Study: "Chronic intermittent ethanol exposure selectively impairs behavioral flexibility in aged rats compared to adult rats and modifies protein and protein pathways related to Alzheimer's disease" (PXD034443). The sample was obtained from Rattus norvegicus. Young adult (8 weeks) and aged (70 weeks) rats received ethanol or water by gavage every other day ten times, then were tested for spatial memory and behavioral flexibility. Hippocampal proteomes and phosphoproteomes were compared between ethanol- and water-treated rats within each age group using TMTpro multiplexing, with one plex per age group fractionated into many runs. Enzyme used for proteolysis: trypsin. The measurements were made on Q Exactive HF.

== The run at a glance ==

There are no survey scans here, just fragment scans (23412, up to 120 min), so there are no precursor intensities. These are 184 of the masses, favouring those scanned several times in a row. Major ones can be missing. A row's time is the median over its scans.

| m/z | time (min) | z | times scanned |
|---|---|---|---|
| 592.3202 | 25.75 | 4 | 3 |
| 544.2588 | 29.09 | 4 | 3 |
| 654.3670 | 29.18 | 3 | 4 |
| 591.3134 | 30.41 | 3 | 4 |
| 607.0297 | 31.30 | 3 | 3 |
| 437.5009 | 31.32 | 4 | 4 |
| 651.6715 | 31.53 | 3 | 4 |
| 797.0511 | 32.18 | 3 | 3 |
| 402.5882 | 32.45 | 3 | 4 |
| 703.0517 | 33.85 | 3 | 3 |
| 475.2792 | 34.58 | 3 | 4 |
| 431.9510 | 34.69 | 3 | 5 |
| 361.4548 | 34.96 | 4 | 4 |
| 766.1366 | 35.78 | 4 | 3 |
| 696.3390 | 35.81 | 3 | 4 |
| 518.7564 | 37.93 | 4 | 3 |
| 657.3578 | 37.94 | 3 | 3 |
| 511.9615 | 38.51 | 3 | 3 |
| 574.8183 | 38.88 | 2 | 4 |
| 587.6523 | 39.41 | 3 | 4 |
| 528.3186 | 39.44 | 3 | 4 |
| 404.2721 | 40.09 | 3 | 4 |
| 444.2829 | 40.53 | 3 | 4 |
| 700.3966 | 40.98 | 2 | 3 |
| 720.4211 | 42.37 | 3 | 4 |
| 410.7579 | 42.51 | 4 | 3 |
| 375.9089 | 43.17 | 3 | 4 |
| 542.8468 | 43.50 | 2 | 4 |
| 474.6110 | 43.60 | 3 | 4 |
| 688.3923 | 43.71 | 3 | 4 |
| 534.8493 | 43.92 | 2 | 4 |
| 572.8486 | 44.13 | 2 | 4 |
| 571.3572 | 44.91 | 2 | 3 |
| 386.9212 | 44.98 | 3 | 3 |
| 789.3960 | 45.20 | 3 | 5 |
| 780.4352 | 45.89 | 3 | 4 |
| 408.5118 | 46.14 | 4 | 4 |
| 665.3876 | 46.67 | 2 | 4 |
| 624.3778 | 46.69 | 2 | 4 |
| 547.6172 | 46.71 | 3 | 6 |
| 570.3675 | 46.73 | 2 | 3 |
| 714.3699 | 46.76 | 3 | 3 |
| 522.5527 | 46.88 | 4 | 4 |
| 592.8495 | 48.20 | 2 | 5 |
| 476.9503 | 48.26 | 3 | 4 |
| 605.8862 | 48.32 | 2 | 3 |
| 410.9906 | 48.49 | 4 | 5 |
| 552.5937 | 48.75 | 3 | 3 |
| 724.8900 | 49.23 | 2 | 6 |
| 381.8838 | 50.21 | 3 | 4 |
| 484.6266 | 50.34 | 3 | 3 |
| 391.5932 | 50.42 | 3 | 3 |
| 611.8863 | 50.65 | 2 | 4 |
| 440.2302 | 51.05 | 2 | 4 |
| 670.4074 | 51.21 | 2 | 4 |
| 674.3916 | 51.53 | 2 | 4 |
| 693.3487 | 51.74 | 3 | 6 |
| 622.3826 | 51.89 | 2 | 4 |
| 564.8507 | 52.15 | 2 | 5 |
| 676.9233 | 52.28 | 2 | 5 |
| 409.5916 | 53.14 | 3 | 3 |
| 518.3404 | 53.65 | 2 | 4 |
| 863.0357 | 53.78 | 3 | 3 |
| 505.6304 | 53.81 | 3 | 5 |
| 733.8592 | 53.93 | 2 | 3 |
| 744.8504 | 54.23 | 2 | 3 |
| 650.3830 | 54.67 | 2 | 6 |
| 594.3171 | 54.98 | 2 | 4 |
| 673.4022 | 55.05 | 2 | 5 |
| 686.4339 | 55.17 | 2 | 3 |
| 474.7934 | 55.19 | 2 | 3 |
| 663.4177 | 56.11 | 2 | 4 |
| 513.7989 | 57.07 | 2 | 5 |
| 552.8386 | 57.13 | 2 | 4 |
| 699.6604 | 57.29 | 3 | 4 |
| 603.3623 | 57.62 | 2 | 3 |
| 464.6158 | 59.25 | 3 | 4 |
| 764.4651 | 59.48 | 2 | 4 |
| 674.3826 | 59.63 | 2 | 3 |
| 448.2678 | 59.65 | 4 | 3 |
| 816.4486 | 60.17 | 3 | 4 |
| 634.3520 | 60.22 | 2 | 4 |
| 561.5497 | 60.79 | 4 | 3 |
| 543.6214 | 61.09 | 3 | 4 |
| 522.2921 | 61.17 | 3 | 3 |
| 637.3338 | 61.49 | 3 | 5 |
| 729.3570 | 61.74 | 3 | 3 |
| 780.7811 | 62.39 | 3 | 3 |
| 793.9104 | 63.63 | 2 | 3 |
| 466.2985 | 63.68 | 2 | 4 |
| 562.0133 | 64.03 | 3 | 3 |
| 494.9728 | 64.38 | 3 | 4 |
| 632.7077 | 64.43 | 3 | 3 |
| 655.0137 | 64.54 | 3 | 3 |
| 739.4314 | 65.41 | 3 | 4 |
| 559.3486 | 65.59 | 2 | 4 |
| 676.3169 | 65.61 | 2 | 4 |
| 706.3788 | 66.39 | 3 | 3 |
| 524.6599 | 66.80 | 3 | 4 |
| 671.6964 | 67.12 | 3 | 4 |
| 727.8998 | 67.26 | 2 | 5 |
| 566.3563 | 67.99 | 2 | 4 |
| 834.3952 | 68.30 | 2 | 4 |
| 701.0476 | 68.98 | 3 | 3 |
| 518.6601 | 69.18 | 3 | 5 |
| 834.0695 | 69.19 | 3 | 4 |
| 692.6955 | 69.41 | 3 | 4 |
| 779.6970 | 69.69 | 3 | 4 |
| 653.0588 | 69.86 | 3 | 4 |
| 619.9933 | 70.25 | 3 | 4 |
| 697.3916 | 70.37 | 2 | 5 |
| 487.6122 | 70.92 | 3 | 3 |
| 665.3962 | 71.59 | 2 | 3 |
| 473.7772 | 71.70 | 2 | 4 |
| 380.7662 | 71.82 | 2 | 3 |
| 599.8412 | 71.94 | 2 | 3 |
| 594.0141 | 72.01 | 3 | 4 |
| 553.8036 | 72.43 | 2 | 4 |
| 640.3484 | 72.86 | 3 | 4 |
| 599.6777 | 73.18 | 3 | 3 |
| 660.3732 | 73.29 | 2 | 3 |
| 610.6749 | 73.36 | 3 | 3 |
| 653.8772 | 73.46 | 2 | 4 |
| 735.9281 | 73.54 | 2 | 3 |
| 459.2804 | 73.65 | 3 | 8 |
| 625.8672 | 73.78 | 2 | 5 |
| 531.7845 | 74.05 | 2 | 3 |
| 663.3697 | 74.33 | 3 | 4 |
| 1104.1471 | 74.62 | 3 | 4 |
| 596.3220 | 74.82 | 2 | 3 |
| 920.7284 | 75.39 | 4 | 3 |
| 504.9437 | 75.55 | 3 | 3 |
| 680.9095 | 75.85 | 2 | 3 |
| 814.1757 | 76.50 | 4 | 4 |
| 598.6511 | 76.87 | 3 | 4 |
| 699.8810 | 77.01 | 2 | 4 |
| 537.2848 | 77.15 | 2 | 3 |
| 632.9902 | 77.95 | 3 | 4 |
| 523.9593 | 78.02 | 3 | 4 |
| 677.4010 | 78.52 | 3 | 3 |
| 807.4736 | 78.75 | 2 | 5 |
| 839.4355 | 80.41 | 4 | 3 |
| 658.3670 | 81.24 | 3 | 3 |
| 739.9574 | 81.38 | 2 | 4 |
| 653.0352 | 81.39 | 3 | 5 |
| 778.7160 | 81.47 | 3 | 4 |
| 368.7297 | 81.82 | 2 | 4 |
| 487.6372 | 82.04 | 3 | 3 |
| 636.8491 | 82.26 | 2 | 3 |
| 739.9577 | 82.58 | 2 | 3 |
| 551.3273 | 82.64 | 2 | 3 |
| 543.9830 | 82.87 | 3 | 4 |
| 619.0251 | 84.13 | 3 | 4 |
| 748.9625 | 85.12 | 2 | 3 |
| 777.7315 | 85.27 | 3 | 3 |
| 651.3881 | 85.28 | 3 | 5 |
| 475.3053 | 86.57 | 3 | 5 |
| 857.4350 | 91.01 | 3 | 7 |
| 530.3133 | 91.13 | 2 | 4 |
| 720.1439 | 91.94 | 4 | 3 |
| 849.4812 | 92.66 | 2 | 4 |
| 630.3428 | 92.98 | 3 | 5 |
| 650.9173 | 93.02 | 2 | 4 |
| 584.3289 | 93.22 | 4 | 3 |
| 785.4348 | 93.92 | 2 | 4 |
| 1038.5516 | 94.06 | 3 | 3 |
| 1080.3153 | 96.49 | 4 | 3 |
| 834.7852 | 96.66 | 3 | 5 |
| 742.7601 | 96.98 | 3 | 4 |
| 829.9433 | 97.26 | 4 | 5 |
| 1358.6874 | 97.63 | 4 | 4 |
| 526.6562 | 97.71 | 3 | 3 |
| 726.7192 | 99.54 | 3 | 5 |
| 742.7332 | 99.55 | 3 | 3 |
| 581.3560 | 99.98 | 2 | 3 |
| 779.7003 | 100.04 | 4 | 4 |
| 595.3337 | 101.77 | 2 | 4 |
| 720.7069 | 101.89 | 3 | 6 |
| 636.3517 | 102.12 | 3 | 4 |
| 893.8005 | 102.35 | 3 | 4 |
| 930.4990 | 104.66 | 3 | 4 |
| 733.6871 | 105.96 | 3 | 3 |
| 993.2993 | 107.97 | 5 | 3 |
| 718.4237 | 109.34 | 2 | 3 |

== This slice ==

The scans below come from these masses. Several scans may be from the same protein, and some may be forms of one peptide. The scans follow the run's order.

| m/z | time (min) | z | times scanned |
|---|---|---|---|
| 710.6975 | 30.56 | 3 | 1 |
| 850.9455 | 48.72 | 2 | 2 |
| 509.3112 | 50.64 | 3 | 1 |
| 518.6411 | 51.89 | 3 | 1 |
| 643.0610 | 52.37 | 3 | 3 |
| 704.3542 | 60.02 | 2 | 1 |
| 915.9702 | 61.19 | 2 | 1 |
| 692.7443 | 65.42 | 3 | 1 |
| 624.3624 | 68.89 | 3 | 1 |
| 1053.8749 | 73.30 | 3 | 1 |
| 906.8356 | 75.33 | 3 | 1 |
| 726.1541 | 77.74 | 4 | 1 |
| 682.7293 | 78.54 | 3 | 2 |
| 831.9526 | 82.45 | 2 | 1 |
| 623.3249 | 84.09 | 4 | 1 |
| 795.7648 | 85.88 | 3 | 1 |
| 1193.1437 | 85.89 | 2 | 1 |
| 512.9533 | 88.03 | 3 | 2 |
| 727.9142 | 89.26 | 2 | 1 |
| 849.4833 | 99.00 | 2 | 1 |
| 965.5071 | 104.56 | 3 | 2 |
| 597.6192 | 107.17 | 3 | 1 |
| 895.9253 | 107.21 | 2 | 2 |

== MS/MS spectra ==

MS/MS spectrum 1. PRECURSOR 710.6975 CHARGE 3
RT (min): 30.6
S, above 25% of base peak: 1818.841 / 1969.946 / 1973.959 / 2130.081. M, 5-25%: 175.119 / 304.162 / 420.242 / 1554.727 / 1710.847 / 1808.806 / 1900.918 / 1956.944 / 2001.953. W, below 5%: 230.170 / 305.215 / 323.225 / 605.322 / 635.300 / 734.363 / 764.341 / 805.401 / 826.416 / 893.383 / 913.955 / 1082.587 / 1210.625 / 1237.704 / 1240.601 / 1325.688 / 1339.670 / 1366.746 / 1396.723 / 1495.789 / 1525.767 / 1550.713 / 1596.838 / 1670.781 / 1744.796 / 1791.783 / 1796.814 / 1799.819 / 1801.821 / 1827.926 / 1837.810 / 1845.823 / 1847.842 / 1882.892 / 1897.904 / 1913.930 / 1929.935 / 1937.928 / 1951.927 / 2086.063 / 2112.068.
Putative peptide: (+304.21)-DGQEAK(+304.21)EETTEER (confidence 0.99)
Protein: E3 ubiquitin-protein ligase RNF123 (Rnf123, D3ZXK7)
Marked peaks: 175.119 = y1, 304.162 = y2, 635.300 = y5, 764.341 = y6, 893.383 = y7, 1325.688 = y8, 1396.723 = y9, 1525.767 = y10, 1710.847 = y12, 420.242 = b1, 605.322 = b3, 734.363 = b4, 805.401 = b5, 1237.704 = b6, 1366.746 = b7, 1495.789 = b8, 1596.838 = b9, 2130.081 = p, 305.215 = intact tag

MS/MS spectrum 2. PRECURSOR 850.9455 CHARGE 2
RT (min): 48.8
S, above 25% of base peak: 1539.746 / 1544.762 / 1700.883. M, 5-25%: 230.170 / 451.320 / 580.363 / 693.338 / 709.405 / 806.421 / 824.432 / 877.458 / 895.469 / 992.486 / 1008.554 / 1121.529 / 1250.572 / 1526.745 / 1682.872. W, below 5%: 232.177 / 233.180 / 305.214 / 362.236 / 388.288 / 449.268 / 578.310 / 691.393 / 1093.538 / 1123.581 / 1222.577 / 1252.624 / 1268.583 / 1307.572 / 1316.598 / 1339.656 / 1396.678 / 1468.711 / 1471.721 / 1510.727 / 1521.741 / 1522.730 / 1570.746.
Putative peptide: (+304.21)-GSEDLADEEK(+304.21) (confidence 0.99)
Protein: RCG31229 (Tmem278, A6IUS3)
Marked peaks: 451.320 = y1, 580.363 = y2, 709.405 = y3, 824.432 = y4, 895.469 = y5, 1008.554 = y6, 1123.581 = y7, 1252.624 = y8, 1339.656 = y9, 362.236 = b1, 449.268 = b2, 578.310 = b3, 693.338 = b4, 806.421 = b5, 877.458 = b6, 992.486 = b7, 1121.529 = b8, 1250.572 = b9, 691.393 = y3-H2O, 1093.538 = a8, 1222.577 = a9, 1700.883 = p, 305.214 = intact tag

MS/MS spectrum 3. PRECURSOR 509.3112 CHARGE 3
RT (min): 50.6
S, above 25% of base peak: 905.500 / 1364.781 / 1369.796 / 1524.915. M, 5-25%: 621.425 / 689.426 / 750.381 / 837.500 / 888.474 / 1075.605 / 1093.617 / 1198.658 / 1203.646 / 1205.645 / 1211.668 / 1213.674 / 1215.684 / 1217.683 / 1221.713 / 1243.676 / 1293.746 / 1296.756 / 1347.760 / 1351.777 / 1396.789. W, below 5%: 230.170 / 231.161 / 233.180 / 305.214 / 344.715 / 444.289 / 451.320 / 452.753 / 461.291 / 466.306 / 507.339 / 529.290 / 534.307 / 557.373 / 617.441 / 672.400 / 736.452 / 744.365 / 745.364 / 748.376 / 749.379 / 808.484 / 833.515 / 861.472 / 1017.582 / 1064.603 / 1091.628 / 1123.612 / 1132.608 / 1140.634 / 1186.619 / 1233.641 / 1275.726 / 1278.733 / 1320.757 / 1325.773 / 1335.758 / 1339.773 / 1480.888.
Putative peptide: (+304.21)-RIDTDLGK(+304.21) (confidence 0.99)
Protein: Succinate dehydrogenase [ubiquinone] iron-sulfur subunit, mitochondrial (Sdhb, P21913)
Marked peaks: 451.320 = y1, 621.425 = y3, 736.452 = y4, 837.500 = y5, 231.161 = b1++, 689.426 = b3, 905.500 = b5, 1075.605 = b7, 557.373 = b2-NH3, 672.400 = b3-NH3, 888.474 = b5-NH3, 305.214 = intact tag

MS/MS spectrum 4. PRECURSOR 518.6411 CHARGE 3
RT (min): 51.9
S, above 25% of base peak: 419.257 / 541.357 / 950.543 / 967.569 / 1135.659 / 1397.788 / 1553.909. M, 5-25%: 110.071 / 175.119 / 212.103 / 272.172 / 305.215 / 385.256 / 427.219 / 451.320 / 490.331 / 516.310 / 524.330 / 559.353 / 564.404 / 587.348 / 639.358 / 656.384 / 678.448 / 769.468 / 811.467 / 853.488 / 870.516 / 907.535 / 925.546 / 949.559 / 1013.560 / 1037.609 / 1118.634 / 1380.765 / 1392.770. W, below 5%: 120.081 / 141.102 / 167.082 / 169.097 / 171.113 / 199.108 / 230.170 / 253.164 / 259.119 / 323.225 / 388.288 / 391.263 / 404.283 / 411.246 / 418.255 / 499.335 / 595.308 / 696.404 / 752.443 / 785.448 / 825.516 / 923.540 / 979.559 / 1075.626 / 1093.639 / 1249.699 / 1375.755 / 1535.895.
Putative peptide: (+304.21)-NPAPTIDIRPR (confidence 0.99)
Protein: Gamma-aminobutyric acid receptor subunit gamma-2 (Gabrg2, P18508)
Marked peaks: 175.119 = y1, 272.172 = y2, 541.357 = y4, 656.384 = y5, 769.468 = y6, 870.516 = y7, 967.569 = y8, 1135.659 = y10, 419.257 = b1, 516.310 = b2, 587.348 = b3, 785.448 = b5, 1013.560 = b7, 411.246 = y3-NH3, 524.330 = y4-NH3, 639.358 = y5-NH3, 752.443 = y6-NH3, 853.488 = y7-NH3, 949.559 = y8-H2O, 950.543 = y8-NH3, 1118.634 = y10-NH3, 391.263 = a1, 559.353 = a3, 1553.909 = p, 141.102 = internal PA-CO, 169.097 = internal PA, 171.113 = internal PT-CO, 199.108 = internal PT, 427.219 = internal PTID, 595.308 = internal PAPTID, 696.404 = internal PTIDIR, 305.215 = intact tag

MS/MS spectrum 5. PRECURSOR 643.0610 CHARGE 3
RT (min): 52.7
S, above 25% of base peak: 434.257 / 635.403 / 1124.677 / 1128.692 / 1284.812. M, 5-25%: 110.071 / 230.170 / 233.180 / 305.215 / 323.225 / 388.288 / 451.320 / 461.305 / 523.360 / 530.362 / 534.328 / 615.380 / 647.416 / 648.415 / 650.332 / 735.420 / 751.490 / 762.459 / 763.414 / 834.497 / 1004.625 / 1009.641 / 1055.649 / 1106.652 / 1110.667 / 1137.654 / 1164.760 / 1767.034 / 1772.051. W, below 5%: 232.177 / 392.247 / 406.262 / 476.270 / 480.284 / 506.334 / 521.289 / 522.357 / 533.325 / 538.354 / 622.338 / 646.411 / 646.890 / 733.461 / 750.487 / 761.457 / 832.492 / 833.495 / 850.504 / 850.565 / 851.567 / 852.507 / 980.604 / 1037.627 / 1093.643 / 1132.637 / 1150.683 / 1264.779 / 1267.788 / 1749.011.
Putative peptide: (+304.21)-SEEIPK(+304.21)PSK(+304.21) (confidence 0.99)
Protein: Pirin (Pir, Q5M827)
Marked peaks: 451.320 = y1, 538.354 = y2, 635.403 = y3, 1164.760 = y5, 392.247 = b1, 521.289 = b2, 650.332 = b3, 763.414 = b4, 646.890 = b6++, 622.338 = a3, 735.420 = a4, 305.215 = intact tag

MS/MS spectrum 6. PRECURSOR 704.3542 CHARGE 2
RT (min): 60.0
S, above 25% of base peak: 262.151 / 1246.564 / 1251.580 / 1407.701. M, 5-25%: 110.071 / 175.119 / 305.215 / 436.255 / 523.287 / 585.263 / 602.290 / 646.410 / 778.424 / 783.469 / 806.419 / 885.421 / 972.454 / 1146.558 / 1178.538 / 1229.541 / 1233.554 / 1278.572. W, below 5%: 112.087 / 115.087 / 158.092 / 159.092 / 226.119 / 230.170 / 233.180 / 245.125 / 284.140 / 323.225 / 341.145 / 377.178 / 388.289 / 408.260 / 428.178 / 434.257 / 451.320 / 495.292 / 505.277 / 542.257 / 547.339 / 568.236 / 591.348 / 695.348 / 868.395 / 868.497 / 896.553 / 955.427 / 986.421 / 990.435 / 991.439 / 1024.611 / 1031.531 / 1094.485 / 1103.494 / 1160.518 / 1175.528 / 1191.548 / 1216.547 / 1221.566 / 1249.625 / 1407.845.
Putative peptide: (+304.21)-MSPWPQDSR (confidence 0.99)
Protein: Disks large-associated protein 2 (Dlgap2, P97837)
Marked peaks: 175.119 = y1, 262.151 = y2, 377.178 = y3, 602.290 = y5, 885.421 = y7, 972.454 = y8, 436.255 = b1, 523.287 = b2, 806.419 = b4, 1031.531 = b6, 1146.558 = b7, 158.092 = y1-NH3, 245.125 = y2-NH3, 585.263 = y5-NH3, 868.395 = y7-NH3, 955.427 = y8-NH3, 505.277 = b2-H2O, 408.260 = a1, 495.292 = a2, 778.424 = a4, 695.348 = p-H2O++, 1407.701 = p, 341.145 = internal PQD, 428.178 = internal PQDS, 112.087 = R-NH3 immonium, 159.092 = W immonium, 305.215 = intact tag

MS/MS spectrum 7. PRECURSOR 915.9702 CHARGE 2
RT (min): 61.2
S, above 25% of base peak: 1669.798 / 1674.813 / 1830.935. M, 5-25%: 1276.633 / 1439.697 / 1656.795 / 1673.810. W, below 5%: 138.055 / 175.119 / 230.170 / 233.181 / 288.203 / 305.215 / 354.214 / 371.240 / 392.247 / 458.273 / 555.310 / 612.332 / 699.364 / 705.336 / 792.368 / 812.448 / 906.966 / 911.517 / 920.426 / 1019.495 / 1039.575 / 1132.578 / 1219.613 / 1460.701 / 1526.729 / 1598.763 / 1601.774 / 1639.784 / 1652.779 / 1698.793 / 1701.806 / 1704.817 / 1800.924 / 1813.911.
Putative peptide: (+304.21)-SYGSLVQSSC(+57.02)SPVR (confidence 0.99)
Protein: LysM and putative peptidoglycan-binding domain-containing protein 1 (Lysmd1, Q5HZA4)
Marked peaks: 175.119 = y1, 371.240 = y3, 458.273 = y4, 705.336 = y6, 792.368 = y7, 920.426 = y8, 1019.495 = y9, 1132.578 = y10, 1219.613 = y11, 1276.633 = y12, 1439.697 = y13, 392.247 = b1, 555.310 = b2, 612.332 = b3, 699.364 = b4, 812.448 = b5, 911.517 = b6, 1039.575 = b7, 1460.701 = b11, 354.214 = y3-NH3, 1639.784 = b13-NH3, 906.966 = p-H2O++, 1830.935 = p, 305.215 = intact tag

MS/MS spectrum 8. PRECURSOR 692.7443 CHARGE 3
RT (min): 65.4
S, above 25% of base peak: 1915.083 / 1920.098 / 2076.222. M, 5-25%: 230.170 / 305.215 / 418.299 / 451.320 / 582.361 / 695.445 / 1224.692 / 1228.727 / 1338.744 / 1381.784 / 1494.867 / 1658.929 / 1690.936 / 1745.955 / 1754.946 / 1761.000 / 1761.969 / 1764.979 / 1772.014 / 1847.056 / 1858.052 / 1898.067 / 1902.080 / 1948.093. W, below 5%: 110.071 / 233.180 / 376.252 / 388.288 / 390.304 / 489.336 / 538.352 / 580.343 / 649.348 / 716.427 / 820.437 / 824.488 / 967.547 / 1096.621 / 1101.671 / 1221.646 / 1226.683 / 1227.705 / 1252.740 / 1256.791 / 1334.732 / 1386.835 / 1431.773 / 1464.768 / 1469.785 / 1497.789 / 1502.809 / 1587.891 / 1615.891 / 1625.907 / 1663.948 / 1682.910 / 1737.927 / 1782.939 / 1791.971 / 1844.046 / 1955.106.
Putative peptide: (+304.21)-LASDEK(+304.21)EIMK(+304.21) (confidence 0.99)
Protein: Tubulointerstitial nephritis antigen-like (Tinagl1, Q9EQT5)
Marked peaks: 451.320 = y1, 582.361 = y2, 695.445 = y3, 824.488 = y4, 1256.791 = y5, 1587.891 = y8, 1658.929 = y9, 418.299 = b1, 489.336 = b2, 820.437 = b5, 1252.740 = b6, 1381.784 = b7, 1494.867 = b8, 1625.907 = b9, 390.304 = a1, 2076.222 = p, 305.215 = intact tag

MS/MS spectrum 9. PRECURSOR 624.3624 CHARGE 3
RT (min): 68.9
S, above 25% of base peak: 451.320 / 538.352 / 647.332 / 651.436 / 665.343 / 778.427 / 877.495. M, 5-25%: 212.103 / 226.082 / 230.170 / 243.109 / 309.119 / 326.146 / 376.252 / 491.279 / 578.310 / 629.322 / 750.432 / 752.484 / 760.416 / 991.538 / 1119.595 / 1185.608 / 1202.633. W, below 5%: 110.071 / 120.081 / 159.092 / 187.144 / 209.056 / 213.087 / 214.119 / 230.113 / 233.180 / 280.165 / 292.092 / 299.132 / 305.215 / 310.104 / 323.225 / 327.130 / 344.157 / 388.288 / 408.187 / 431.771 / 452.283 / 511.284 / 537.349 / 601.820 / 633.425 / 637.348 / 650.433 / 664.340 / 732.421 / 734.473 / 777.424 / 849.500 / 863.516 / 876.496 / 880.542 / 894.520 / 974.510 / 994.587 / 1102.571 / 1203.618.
Putative peptide: (+304.21)-ADSSLVNQTISK(+304.21) (confidence 0.99)
Protein: Coiled-coil domain-containing protein 91 (Ccdc91, Q6AY97)
Marked peaks: 451.320 = y1, 538.352 = y2, 651.436 = y3, 752.484 = y4, 880.542 = y5, 994.587 = y6, 376.252 = b1, 491.279 = b2, 578.310 = b3, 665.343 = b4, 778.427 = b5, 877.495 = b6, 991.538 = b7, 1119.595 = b8, 633.425 = y3-H2O, 734.473 = y4-H2O, 863.516 = y5-NH3, 431.771 = y5-H2O++, 647.332 = b4-H2O, 760.416 = b5-H2O, 974.510 = b7-NH3, 1102.571 = b8-NH3, 1202.633 = b9-H2O, 1203.618 = b9-NH3, 637.348 = a4, 750.432 = a5, 849.500 = a6, 212.103 = internal QT-H2O, 214.119 = internal VN, 230.113 = internal QT, 243.109 = internal NQ, 326.146 = internal NQT-H2O, 344.157 = internal NQT, 305.215 = intact tag

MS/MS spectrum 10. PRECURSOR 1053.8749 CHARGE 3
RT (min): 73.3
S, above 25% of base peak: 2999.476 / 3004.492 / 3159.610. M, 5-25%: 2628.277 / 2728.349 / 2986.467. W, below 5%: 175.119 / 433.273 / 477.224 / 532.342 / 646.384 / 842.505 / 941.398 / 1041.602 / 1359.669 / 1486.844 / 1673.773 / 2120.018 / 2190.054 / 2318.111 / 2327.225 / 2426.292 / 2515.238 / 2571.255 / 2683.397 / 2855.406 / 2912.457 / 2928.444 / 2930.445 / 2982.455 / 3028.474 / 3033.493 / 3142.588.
Putative peptide: (+304.21)-QVGGPVQAAAFRPGC(+57.02)PASSLAVQEAAC(+57.02)R (confidence 0.90)
Protein: Similar to human chromosome 2 open reading frame 72 (C9h2orf72, D4A6R4)
Marked peaks: 175.119 = y1, 477.224 = y4, 1359.669 = y13, 1673.773 = y16, 2190.054 = y21, 2318.111 = y22, 2571.255 = y25, 2628.277 = y26, 433.273 = b1, 532.342 = b2, 646.384 = b4, 842.505 = b6, 1041.602 = b8, 1486.844 = b12, 2327.225 = b21, 2426.292 = b22, 2683.397 = b24, 3159.610 = p

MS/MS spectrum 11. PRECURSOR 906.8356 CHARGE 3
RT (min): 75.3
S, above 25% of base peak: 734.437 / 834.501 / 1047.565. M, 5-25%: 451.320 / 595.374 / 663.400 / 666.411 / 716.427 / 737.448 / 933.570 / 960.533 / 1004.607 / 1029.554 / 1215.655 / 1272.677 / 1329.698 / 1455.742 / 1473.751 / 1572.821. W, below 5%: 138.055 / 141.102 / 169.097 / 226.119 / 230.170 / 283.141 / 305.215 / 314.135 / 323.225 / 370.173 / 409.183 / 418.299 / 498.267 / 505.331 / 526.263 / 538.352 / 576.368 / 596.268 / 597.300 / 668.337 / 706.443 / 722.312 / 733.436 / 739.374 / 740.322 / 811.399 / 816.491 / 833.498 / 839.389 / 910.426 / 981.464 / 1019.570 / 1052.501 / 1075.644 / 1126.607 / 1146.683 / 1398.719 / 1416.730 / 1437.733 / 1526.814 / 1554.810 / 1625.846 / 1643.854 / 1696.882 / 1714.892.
Putative peptide: (+304.21)-LSASAPESPAGGSGVAAAVPAAGSK(+304.21) (confidence 0.99)
Protein: Inner nuclear membrane protein Man1 (Lemd3, A0A8I6GK62)
Marked peaks: 451.320 = y1, 538.352 = y2, 595.374 = y3, 666.411 = y4, 737.448 = y5, 834.501 = y6, 933.570 = y7, 1004.607 = y8, 1075.644 = y9, 1146.683 = y10, 418.299 = b1, 505.331 = b2, 576.368 = b3, 663.400 = b4, 734.437 = b5, 960.533 = b7, 1047.565 = b8, 1215.655 = b10, 1272.677 = b11, 1329.698 = b12, 1416.730 = b13, 1473.751 = b14, 1572.821 = b15, 1643.854 = b16, 1714.892 = b17, 816.491 = y6-H2O, 716.427 = b5-H2O, 1029.554 = b8-H2O, 1126.607 = b9-H2O, 1398.719 = b13-H2O, 1455.742 = b14-H2O, 1554.810 = b15-H2O, 1625.846 = b16-H2O, 1696.882 = b17-H2O, 706.443 = a5, 1019.570 = a8, 141.102 = internal AP-CO, 169.097 = internal AP, 226.119 = internal PAG, 283.141 = internal PAGG, 314.135 = internal PES, 370.173 = internal PAGGS, 305.215 = intact tag

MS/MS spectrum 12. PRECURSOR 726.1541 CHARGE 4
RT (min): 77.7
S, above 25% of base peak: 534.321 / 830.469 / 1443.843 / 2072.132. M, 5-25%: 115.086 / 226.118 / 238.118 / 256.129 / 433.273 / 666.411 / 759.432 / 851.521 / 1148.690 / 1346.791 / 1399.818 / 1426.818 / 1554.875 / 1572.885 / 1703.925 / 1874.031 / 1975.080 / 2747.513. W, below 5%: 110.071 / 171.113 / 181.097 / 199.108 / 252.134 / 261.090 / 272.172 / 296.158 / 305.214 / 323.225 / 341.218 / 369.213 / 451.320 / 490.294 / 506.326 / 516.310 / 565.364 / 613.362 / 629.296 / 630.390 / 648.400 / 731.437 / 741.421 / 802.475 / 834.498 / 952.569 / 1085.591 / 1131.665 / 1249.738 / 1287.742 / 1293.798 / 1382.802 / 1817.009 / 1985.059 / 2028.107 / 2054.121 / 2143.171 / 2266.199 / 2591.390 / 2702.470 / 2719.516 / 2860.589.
Putative peptide: (+304.21)-QTPQAPTGLMEPPTPVTPVVQRPR (confidence 0.99)
Protein: Synapsin-3 (Syn3, O70441)
Marked peaks: 272.172 = y2, 851.521 = y7, 952.569 = y8, 1148.690 = y10, 1249.738 = y11, 1346.791 = y12, 1443.843 = y13, 1572.885 = y14, 1703.925 = y15, 1817.009 = y16, 1874.031 = y17, 1975.080 = y18, 2072.132 = y19, 2143.171 = y20, 433.273 = b1, 534.321 = b2, 759.432 = b4, 830.469 = b5, 1085.591 = b8, 834.498 = y7-NH3, 1131.665 = y10-NH3, 1426.818 = y13-NH3, 1554.875 = y14-H2O, 2054.121 = y19-H2O, 516.310 = b2-H2O, 613.362 = b3-H2O, 741.421 = b4-H2O, 506.326 = a2, 731.437 = a4, 802.475 = a5, 171.113 = internal GL, 181.097 = internal TP-H2O, 199.108 = internal TP, 226.118 = internal PQ, 238.118 = internal PTG-H2O, 256.129 = internal PTG, 261.090 = internal ME, 296.158 = internal PPT, 369.213 = internal PTGL, 629.296 = internal PTGLME, 305.214 = intact tag

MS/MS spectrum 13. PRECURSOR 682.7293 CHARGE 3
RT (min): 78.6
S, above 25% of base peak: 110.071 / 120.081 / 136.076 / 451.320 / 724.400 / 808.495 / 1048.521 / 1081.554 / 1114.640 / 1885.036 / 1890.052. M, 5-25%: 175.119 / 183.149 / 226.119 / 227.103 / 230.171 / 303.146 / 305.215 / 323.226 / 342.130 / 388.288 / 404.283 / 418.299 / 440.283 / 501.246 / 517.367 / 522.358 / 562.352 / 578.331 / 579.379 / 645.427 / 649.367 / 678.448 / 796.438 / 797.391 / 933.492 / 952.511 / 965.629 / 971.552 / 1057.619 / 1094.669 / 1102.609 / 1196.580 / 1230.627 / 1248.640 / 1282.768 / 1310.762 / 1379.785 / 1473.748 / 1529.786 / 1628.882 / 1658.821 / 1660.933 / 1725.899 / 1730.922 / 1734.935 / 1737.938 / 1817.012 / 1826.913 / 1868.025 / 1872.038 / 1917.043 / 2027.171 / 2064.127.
Putative peptide: (+304.21)-IK(+304.21)N(+0.98)EIDSTLTFR (confidence 0.99)
Protein: Succinate dehydrogenase [ubiquinone] iron-sulfur subunit, mitochondrial (Sdhb, P21913)
Marked peaks: 175.119 = y1, 724.400 = y6, 952.511 = y8, 1081.554 = y9, 1196.580 = y10, 1628.882 = y11, 418.299 = b1, 965.629 = b3, 1094.669 = b4, 120.081 = F immonium, 305.215 = intact tag

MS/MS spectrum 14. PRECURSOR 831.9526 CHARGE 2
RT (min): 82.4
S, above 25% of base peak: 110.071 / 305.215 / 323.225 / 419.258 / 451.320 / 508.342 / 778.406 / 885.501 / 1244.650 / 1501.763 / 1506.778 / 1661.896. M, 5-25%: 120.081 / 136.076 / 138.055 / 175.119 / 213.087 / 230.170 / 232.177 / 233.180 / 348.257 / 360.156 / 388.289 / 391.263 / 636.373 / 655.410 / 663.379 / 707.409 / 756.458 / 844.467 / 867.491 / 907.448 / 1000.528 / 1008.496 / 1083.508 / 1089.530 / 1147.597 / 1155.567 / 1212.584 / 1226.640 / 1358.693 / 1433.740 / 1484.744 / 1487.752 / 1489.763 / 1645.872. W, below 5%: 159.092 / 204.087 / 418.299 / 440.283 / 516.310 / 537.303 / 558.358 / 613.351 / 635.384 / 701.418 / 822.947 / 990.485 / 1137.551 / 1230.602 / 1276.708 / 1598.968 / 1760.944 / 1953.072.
Putative peptide: (+304.21)-NPFDETFGK(+304.21) (confidence 0.99)
Protein: Inner nuclear membrane protein Man1 (Lemd3, A0A8I6GK62)
Marked peaks: 451.320 = y1, 508.342 = y2, 655.410 = y3, 756.458 = y4, 885.501 = y5, 1000.528 = y6, 1147.597 = y7, 1244.650 = y8, 419.258 = b1, 516.310 = b2, 663.379 = b3, 778.406 = b4, 907.448 = b5, 1008.496 = b6, 1155.567 = b7, 1212.584 = b8, 867.491 = y5-H2O, 1226.640 = y8-H2O, 990.485 = b6-H2O, 1137.551 = b7-H2O, 391.263 = a1, 635.384 = a3, 822.947 = p-H2O++, 360.156 = internal PFD, 120.081 = F immonium, 305.215 = intact tag

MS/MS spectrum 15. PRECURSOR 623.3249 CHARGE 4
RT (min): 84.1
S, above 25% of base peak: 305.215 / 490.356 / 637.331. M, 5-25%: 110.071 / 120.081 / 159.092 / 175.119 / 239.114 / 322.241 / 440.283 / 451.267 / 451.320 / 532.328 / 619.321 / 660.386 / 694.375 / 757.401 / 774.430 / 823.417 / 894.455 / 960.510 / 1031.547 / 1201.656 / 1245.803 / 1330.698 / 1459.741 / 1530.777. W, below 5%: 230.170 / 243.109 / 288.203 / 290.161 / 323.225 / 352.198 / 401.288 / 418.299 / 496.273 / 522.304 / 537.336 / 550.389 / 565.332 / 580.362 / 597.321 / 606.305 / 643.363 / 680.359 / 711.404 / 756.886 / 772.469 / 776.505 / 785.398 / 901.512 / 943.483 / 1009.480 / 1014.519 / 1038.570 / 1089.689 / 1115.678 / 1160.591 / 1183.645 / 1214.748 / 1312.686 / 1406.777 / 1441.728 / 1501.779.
Putative peptide: (+304.21)-HTLVADPYEEAWNQMLLR (confidence 0.99)
Protein: Sodium/hydrogen exchanger 1 (Slc9a1, P26431)
Marked peaks: 175.119 = y1, 288.203 = y2, 401.288 = y3, 532.328 = y4, 660.386 = y5, 774.430 = y6, 960.510 = y7, 1031.547 = y8, 1160.591 = y9, 1201.656 = b8, 1330.698 = b9, 1459.741 = b10, 1530.777 = b11, 643.363 = y5-NH3, 757.401 = y6-NH3, 943.483 = y7-NH3, 1014.519 = y8-NH3, 1183.645 = b8-H2O, 1312.686 = b9-H2O, 1441.728 = b10-H2O, 756.886 = b11-H2O++, 110.071 = H immonium, 159.092 = W immonium, 305.215 = intact tag

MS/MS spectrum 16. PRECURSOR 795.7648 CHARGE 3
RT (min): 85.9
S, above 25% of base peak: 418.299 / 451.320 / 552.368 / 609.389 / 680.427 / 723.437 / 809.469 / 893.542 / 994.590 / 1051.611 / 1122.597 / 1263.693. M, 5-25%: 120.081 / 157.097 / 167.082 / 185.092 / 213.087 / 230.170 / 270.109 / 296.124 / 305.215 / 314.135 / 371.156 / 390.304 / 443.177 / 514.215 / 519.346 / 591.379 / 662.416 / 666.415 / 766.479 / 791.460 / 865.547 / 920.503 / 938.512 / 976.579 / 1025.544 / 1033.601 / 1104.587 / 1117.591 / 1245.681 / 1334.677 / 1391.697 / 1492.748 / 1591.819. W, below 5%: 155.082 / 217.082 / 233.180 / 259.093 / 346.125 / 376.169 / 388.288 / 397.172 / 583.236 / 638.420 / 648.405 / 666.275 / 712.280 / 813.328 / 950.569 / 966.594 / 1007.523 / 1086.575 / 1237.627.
Putative peptide: (+304.21)-LTFGAVTGPDPSEEAGTK(+304.21) (confidence 0.99)
Protein: Protein-glutamine gamma-glutamyltransferase 2 (Tgm2, Q9WVJ6)
Marked peaks: 451.320 = y1, 552.368 = y2, 609.389 = y3, 680.427 = y4, 809.469 = y5, 938.512 = y6, 1025.544 = y7, 1122.597 = y8, 1237.627 = y9, 1334.677 = y10, 1391.697 = y11, 1492.748 = y12, 1591.819 = y13, 418.299 = b1, 519.346 = b2, 666.415 = b3, 723.437 = b4, 893.542 = b6, 994.590 = b7, 1051.611 = b8, 1263.693 = b10, 591.379 = y3-H2O, 662.416 = y4-H2O, 791.460 = y5-H2O, 920.503 = y6-H2O, 1104.587 = y8-H2O, 648.405 = b3-H2O, 976.579 = b7-H2O, 1033.601 = b8-H2O, 1245.681 = b10-H2O, 390.304 = a1, 638.420 = a3, 865.547 = a6, 966.594 = a7, 155.082 = internal GP, 157.097 = internal PS-CO, 167.082 = internal PS-H2O, 185.092 = internal PS, 213.087 = internal PD, 217.082 = internal SE, 259.093 = internal EE, 270.109 = internal GPD, 296.124 = internal PSE-H2O, 314.135 = internal PSE, 346.125 = internal SEE, 371.156 = internal TGPD, 397.172 = internal PDPS, 443.177 = internal PSEE, 514.215 = internal PSEEA, 120.081 = F immonium, 305.215 = intact tag

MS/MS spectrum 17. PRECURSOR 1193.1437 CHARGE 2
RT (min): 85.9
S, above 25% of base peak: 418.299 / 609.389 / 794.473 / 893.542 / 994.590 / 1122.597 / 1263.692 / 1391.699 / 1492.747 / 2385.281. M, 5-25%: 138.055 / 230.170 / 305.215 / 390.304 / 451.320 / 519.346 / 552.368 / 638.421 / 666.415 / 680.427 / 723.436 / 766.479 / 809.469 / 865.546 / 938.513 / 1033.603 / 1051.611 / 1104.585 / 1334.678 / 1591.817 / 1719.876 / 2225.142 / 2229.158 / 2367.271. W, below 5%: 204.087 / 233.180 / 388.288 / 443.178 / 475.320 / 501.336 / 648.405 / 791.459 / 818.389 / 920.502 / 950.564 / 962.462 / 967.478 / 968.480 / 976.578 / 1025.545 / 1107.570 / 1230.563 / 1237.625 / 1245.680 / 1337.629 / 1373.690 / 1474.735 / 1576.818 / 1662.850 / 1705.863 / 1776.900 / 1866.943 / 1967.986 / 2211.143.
Same neutral mass as scan 16, at another charge and at about the same time. The peaks in common include that scan's y6, y7, y8, y9, y10, y11, y12 and y13.
Putative peptide: (+304.21)-LTFGAVTGPDPSEEAGTK(+304.21) (confidence 0.99)
Protein: Protein-glutamine gamma-glutamyltransferase 2 (Tgm2, Q9WVJ6)
Marked peaks: 451.320 = y1, 552.368 = y2, 609.389 = y3, 680.427 = y4, 809.469 = y5, 938.513 = y6, 1025.545 = y7, 1122.597 = y8, 1237.625 = y9, 1334.678 = y10, 1391.699 = y11, 1492.747 = y12, 1591.817 = y13, 1662.850 = y14, 1719.876 = y15, 1866.943 = y16, 1967.986 = y17, 418.299 = b1, 519.346 = b2, 666.415 = b3, 723.436 = b4, 794.473 = b5, 893.542 = b6, 994.590 = b7, 1051.611 = b8, 1263.692 = b10, 1576.818 = b13, 1705.863 = b14, 1776.900 = b15, 791.459 = y5-H2O, 920.502 = y6-H2O, 1104.585 = y8-H2O, 1373.690 = y11-H2O, 1474.735 = y12-H2O, 501.336 = b2-H2O, 648.405 = b3-H2O, 976.578 = b7-H2O, 1033.603 = b8-H2O, 1245.680 = b10-H2O, 390.304 = a1, 638.421 = a3, 766.479 = a5, 865.546 = a6, 2385.281 = p, 443.178 = internal PSEE, 305.215 = intact tag

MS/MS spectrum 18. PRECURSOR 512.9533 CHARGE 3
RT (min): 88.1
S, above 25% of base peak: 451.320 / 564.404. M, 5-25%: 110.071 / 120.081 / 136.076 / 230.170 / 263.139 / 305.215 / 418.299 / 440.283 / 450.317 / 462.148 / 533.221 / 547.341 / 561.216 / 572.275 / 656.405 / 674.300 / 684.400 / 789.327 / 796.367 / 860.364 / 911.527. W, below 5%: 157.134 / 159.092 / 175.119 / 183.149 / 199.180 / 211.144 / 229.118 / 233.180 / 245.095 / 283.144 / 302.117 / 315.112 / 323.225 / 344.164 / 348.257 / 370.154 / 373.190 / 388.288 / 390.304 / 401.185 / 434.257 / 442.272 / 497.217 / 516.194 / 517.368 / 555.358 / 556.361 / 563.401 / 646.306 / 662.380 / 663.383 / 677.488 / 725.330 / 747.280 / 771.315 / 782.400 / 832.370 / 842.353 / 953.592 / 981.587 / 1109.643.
Putative peptide: C(+57.02)GPM(+15.99)VLDALIK(+304.21) (confidence 0.98)
Protein: Succinate dehydrogenase [ubiquinone] iron-sulfur subunit, mitochondrial (Sdhb, P21913)
Marked peaks: 451.320 = y1, 564.404 = y2, 677.488 = y3, 315.112 = b3, 462.148 = b4, 561.216 = b5, 674.300 = b6, 789.327 = b7, 860.364 = b8, 497.217 = b5-CH4SO, 725.330 = b7-CH4SO, 771.315 = b7-H2O, 796.367 = b8-CH4SO, 842.353 = b8-H2O, 533.221 = a5, 646.306 = a6, 832.370 = a8, 229.118 = internal LD, 245.095 = internal PM(+15.99), 302.117 = internal GPM(+15.99), 344.164 = internal PM(+15.99)V, 401.185 = internal GPM(+15.99)V, 572.275 = internal PM(+15.99)VLD, 305.215 = intact tag

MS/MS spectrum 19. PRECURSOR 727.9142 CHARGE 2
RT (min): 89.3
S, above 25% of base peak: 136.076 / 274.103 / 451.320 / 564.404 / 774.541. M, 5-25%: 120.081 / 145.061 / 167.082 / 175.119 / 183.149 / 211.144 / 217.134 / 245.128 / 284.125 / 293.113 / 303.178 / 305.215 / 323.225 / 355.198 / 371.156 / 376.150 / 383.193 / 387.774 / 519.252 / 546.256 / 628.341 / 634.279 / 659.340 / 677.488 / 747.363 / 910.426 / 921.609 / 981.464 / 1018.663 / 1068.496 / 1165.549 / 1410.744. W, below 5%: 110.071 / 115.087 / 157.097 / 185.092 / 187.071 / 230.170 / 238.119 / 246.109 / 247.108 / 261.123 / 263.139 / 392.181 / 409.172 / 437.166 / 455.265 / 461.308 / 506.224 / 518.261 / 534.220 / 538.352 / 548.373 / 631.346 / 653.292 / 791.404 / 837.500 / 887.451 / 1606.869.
Putative peptide: SGEYPFPLIK(+304.21) (confidence 0.99)
Protein: Medium-chain specific acyl-CoA dehydrogenase, mitochondrial (Acadm, P08503)
Marked peaks: 451.320 = y1, 564.404 = y2, 677.488 = y3, 774.541 = y4, 921.609 = y5, 461.308 = y5++, 1018.663 = y6, 145.061 = b2, 274.103 = b3, 437.166 = b4, 534.220 = b5, 246.109 = a3, 409.172 = a4, 506.224 = a5, 183.149 = internal PL-CO, 187.071 = internal GE, 211.144 = internal PL, 217.134 = internal PF-CO, 245.128 = internal PF, 261.123 = internal YP, 293.113 = internal EY, 455.265 = internal PFPL, 120.081 = F immonium, 136.076 = Y immonium, 305.215 = intact tag

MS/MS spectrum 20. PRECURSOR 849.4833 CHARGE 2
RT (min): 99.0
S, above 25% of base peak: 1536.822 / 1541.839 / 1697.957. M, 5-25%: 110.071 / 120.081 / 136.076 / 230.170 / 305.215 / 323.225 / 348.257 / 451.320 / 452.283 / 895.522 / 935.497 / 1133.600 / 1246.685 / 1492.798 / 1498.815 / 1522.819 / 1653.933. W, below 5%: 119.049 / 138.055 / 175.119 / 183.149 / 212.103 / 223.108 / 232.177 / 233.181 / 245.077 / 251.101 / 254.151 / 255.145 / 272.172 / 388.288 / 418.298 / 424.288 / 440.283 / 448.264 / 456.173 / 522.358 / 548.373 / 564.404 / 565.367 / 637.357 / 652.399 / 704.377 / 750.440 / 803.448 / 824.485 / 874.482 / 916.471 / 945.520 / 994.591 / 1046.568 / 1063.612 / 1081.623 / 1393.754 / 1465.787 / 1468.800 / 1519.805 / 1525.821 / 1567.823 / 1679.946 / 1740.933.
Putative peptide: (+304.21)-FLSTAAVSLMTPR (confidence 0.99)
Protein: E3 ubiquitin-protein ligase RNF123 (Rnf123, D3ZXK7)
Marked peaks: 175.119 = y1, 272.172 = y2, 704.377 = y6, 803.448 = y7, 874.482 = y8, 945.520 = y9, 1046.568 = y10, 1133.600 = y11, 1246.685 = y12, 452.283 = b1, 565.367 = b2, 652.399 = b3, 824.485 = b5, 895.522 = b6, 994.591 = b7, 1081.623 = b8, 255.145 = y2-NH3, 1063.612 = b8-H2O, 424.288 = a1, 1697.957 = p, 120.081 = F immonium, 305.215 = intact tag

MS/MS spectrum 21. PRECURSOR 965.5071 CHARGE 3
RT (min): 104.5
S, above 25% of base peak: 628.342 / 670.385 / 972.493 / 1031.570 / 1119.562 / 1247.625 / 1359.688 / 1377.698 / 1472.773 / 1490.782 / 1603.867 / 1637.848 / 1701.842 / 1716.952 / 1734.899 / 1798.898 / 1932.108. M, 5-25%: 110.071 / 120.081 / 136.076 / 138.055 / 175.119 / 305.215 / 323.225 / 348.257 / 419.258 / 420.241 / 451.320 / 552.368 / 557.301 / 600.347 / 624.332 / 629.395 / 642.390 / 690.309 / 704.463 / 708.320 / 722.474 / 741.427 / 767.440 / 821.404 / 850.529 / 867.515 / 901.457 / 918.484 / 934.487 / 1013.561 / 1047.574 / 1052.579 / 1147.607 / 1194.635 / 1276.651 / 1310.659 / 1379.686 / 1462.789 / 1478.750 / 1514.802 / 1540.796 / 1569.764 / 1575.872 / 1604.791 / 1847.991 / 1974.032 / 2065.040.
Putative peptide: (+304.21)-NPLSDSLYDC(+57.02)VFTVEGAGLTK(+304.21) (confidence 0.90)
Protein: Protein-glutamine gamma-glutamyltransferase 2 (Tgm2, Q9WVJ6)
Marked peaks: 451.320 = y1, 552.368 = y2, 722.474 = y4, 850.529 = y6, 419.258 = b1, 629.395 = b3, 918.484 = b6, 1031.570 = b7, 1194.635 = b8, 704.463 = y4-H2O, 901.457 = b6-NH3, 1013.561 = b7-H2O, 120.081 = F immonium, 136.076 = Y immonium, 305.215 = intact tag

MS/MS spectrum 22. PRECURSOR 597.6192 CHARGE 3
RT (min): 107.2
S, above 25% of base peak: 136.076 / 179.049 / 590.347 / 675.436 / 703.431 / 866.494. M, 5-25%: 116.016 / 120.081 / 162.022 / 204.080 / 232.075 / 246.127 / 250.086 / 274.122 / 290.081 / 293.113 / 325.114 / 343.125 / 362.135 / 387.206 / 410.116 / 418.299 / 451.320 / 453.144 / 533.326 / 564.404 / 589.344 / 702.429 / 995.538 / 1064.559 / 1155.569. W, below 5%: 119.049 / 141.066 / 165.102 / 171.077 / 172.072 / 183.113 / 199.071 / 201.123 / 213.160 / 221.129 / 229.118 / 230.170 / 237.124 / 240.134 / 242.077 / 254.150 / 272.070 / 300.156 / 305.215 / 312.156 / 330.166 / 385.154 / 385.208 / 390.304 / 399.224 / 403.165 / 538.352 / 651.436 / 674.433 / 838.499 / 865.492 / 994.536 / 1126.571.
Putative peptide: (+304.21)-LDGLYEC(+57.02)ILC(+57.02)AC(+57.02) (confidence 0.99)
Protein: Succinate dehydrogenase [ubiquinone] iron-sulfur subunit, mitochondrial (Sdhb, P21913)
Marked peaks: 179.049 = y1, 250.086 = y2, 410.116 = y3, 418.299 = b1, 533.326 = b2, 590.347 = b3, 703.431 = b4, 866.494 = b5, 995.538 = b6, 1155.569 = b7, 232.075 = y2-H2O, 390.304 = a1, 675.436 = a4, 838.499 = a5, 246.127 = internal C(+57.02)I-CO, 272.070 = internal EC(+57.02)-H2O, 274.122 = internal C(+57.02)I, 290.081 = internal EC(+57.02), 293.113 = internal YE, 385.154 = internal EC(+57.02)I-H2O, 387.206 = internal C(+57.02)IL, 403.165 = internal EC(+57.02)I, 453.144 = internal YEC(+57.02), 136.076 = Y immonium, 305.215 = intact tag

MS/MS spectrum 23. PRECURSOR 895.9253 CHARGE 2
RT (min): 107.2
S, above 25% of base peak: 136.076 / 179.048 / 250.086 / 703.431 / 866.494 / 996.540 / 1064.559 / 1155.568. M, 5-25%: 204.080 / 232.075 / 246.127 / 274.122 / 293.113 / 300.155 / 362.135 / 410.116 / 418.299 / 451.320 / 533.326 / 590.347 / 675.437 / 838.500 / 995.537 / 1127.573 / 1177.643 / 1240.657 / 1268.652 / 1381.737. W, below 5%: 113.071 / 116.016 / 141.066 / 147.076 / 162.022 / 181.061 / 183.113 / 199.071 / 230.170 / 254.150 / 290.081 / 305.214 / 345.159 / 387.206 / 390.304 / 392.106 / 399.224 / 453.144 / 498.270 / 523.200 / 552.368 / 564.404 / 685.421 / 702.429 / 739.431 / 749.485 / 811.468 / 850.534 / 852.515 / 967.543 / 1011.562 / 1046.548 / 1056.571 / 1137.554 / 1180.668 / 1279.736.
Same neutral mass as scan 22, in a different charge state and at about the same time. The peaks in common include scan 22's b3, b4, b5, b6, b7, y1, y2 and y3.
Putative peptide: (+304.21)-LDGLYEC(+57.02)ILC(+57.02)AC(+57.02) (confidence 0.99)
Protein: Succinate dehydrogenase [ubiquinone] iron-sulfur subunit, mitochondrial (Sdhb, P21913)
Marked peaks: 179.048 = y1, 250.086 = y2, 410.116 = y3, 523.200 = y4, 418.299 = b1, 533.326 = b2, 590.347 = b3, 703.431 = b4, 866.494 = b5, 995.537 = b6, 1155.568 = b7, 1268.652 = b8, 1381.737 = b9, 232.075 = y2-H2O, 392.106 = y3-H2O, 685.421 = b4-H2O, 1137.554 = b7-H2O, 390.304 = a1, 675.437 = a4, 838.500 = a5, 967.543 = a6, 1127.573 = a7, 1240.657 = a8, 246.127 = internal C(+57.02)I-CO, 274.122 = internal C(+57.02)I, 290.081 = internal EC(+57.02), 293.113 = internal YE, 345.159 = internal LC(+57.02)A, 387.206 = internal C(+57.02)IL, 453.144 = internal YEC(+57.02), 136.076 = Y immonium, 305.214 = intact tag

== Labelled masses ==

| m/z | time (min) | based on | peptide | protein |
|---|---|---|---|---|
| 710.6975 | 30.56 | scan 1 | (+304.21)-DGQEAK(+304.21)EETTEER | Rnf123 |
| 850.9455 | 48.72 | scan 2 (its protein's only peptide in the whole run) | (+304.21)-GSEDLADEEK(+304.21) | Tmem278 (rests on one peptide) |
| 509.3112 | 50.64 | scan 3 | (+304.21)-RIDTDLGK(+304.21) | Sdhb |
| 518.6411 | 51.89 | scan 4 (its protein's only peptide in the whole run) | (+304.21)-NPAPTIDIRPR | Gabrg2 (rests on one peptide) |
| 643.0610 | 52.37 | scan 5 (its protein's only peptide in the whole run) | (+304.21)-SEEIPK(+304.21)PSK(+304.21) | Pir (rests on one peptide) |
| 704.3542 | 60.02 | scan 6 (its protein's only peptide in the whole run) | (+304.21)-MSPWPQDSR | Dlgap2 (rests on one peptide) |
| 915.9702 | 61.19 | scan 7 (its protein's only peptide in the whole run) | (+304.21)-SYGSLVQSSC(+57.02)SPVR | Lysmd1 (rests on one peptide) |
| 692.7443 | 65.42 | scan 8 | (+304.21)-LASDEK(+304.21)EIMK(+304.21) | Tinagl1 |
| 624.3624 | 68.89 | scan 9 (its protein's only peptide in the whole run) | (+304.21)-ADSSLVNQTISK(+304.21) | Ccdc91 (rests on one peptide) |
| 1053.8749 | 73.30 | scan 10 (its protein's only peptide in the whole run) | (+304.21)-QVGGPVQAAAFRPGC(+57.02)PASSLAVQEAAC(+57.02)R | C9h2orf72 (rests on one peptide) |
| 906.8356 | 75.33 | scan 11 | (+304.21)-LSASAPESPAGGSGVAAAVPAAGSK(+304.21) | Lemd3 |
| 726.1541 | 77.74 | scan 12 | (+304.21)-QTPQAPTGLMEPPTPVTPVVQRPR | Syn3 |
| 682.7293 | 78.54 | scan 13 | (+304.21)-IK(+304.21)N(+0.98)EIDSTLTFR | Sdhb |
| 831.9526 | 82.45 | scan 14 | (+304.21)-NPFDETFGK(+304.21) | Lemd3 |
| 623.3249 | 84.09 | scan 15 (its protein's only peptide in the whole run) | (+304.21)-HTLVADPYEEAWNQMLLR | Slc9a1 (rests on one peptide) |
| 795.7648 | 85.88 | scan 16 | (+304.21)-LTFGAVTGPDPSEEAGTK(+304.21) | Tgm2 |
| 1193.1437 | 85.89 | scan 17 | (+304.21)-LTFGAVTGPDPSEEAGTK(+304.21) | Tgm2 |
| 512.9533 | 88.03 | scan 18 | C(+57.02)GPM(+15.99)VLDALIK(+304.21) | Sdhb |
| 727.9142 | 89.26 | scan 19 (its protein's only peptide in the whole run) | SGEYPFPLIK(+304.21) | Acadm (rests on one peptide) |
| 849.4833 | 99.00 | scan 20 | (+304.21)-FLSTAAVSLMTPR | Rnf123 |
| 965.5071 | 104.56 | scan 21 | (+304.21)-NPLSDSLYDC(+57.02)VFTVEGAGLTK(+304.21) | Tgm2 |
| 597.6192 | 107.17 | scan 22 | (+304.21)-LDGLYEC(+57.02)ILC(+57.02)AC(+57.02) | Sdhb |
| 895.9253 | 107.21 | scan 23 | (+304.21)-LDGLYEC(+57.02)ILC(+57.02)AC(+57.02) | Sdhb |

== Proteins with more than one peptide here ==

- Scans 1 and 20: 2 peptides of E3 ubiquitin-protein ligase RNF123 (Rnf123, D3ZXK7). These scans cover residues 466-478 and 688-700 of its 1318 residues.
- Scans 3, 13, 18, 22 and 23: 4 peptides of Succinate dehydrogenase [ubiquinone] iron-sulfur subunit, mitochondrial (Sdhb, P21913). These scans cover residues 70-92, 118-125 and 182-193 of its 282 residues.
- Scans 11 and 14: 2 peptides of Inner nuclear membrane protein Man1 (Lemd3, A0A8I6GK62). These scans cover residues 110-134 and 513-521 of its 914 residues.
- Scans 16, 17 and 21: 2 peptides of Protein-glutamine gamma-glutamyltransferase 2 (Tgm2, Q9WVJ6). These scans cover residues 57-74 and 610-630 of its 686 residues.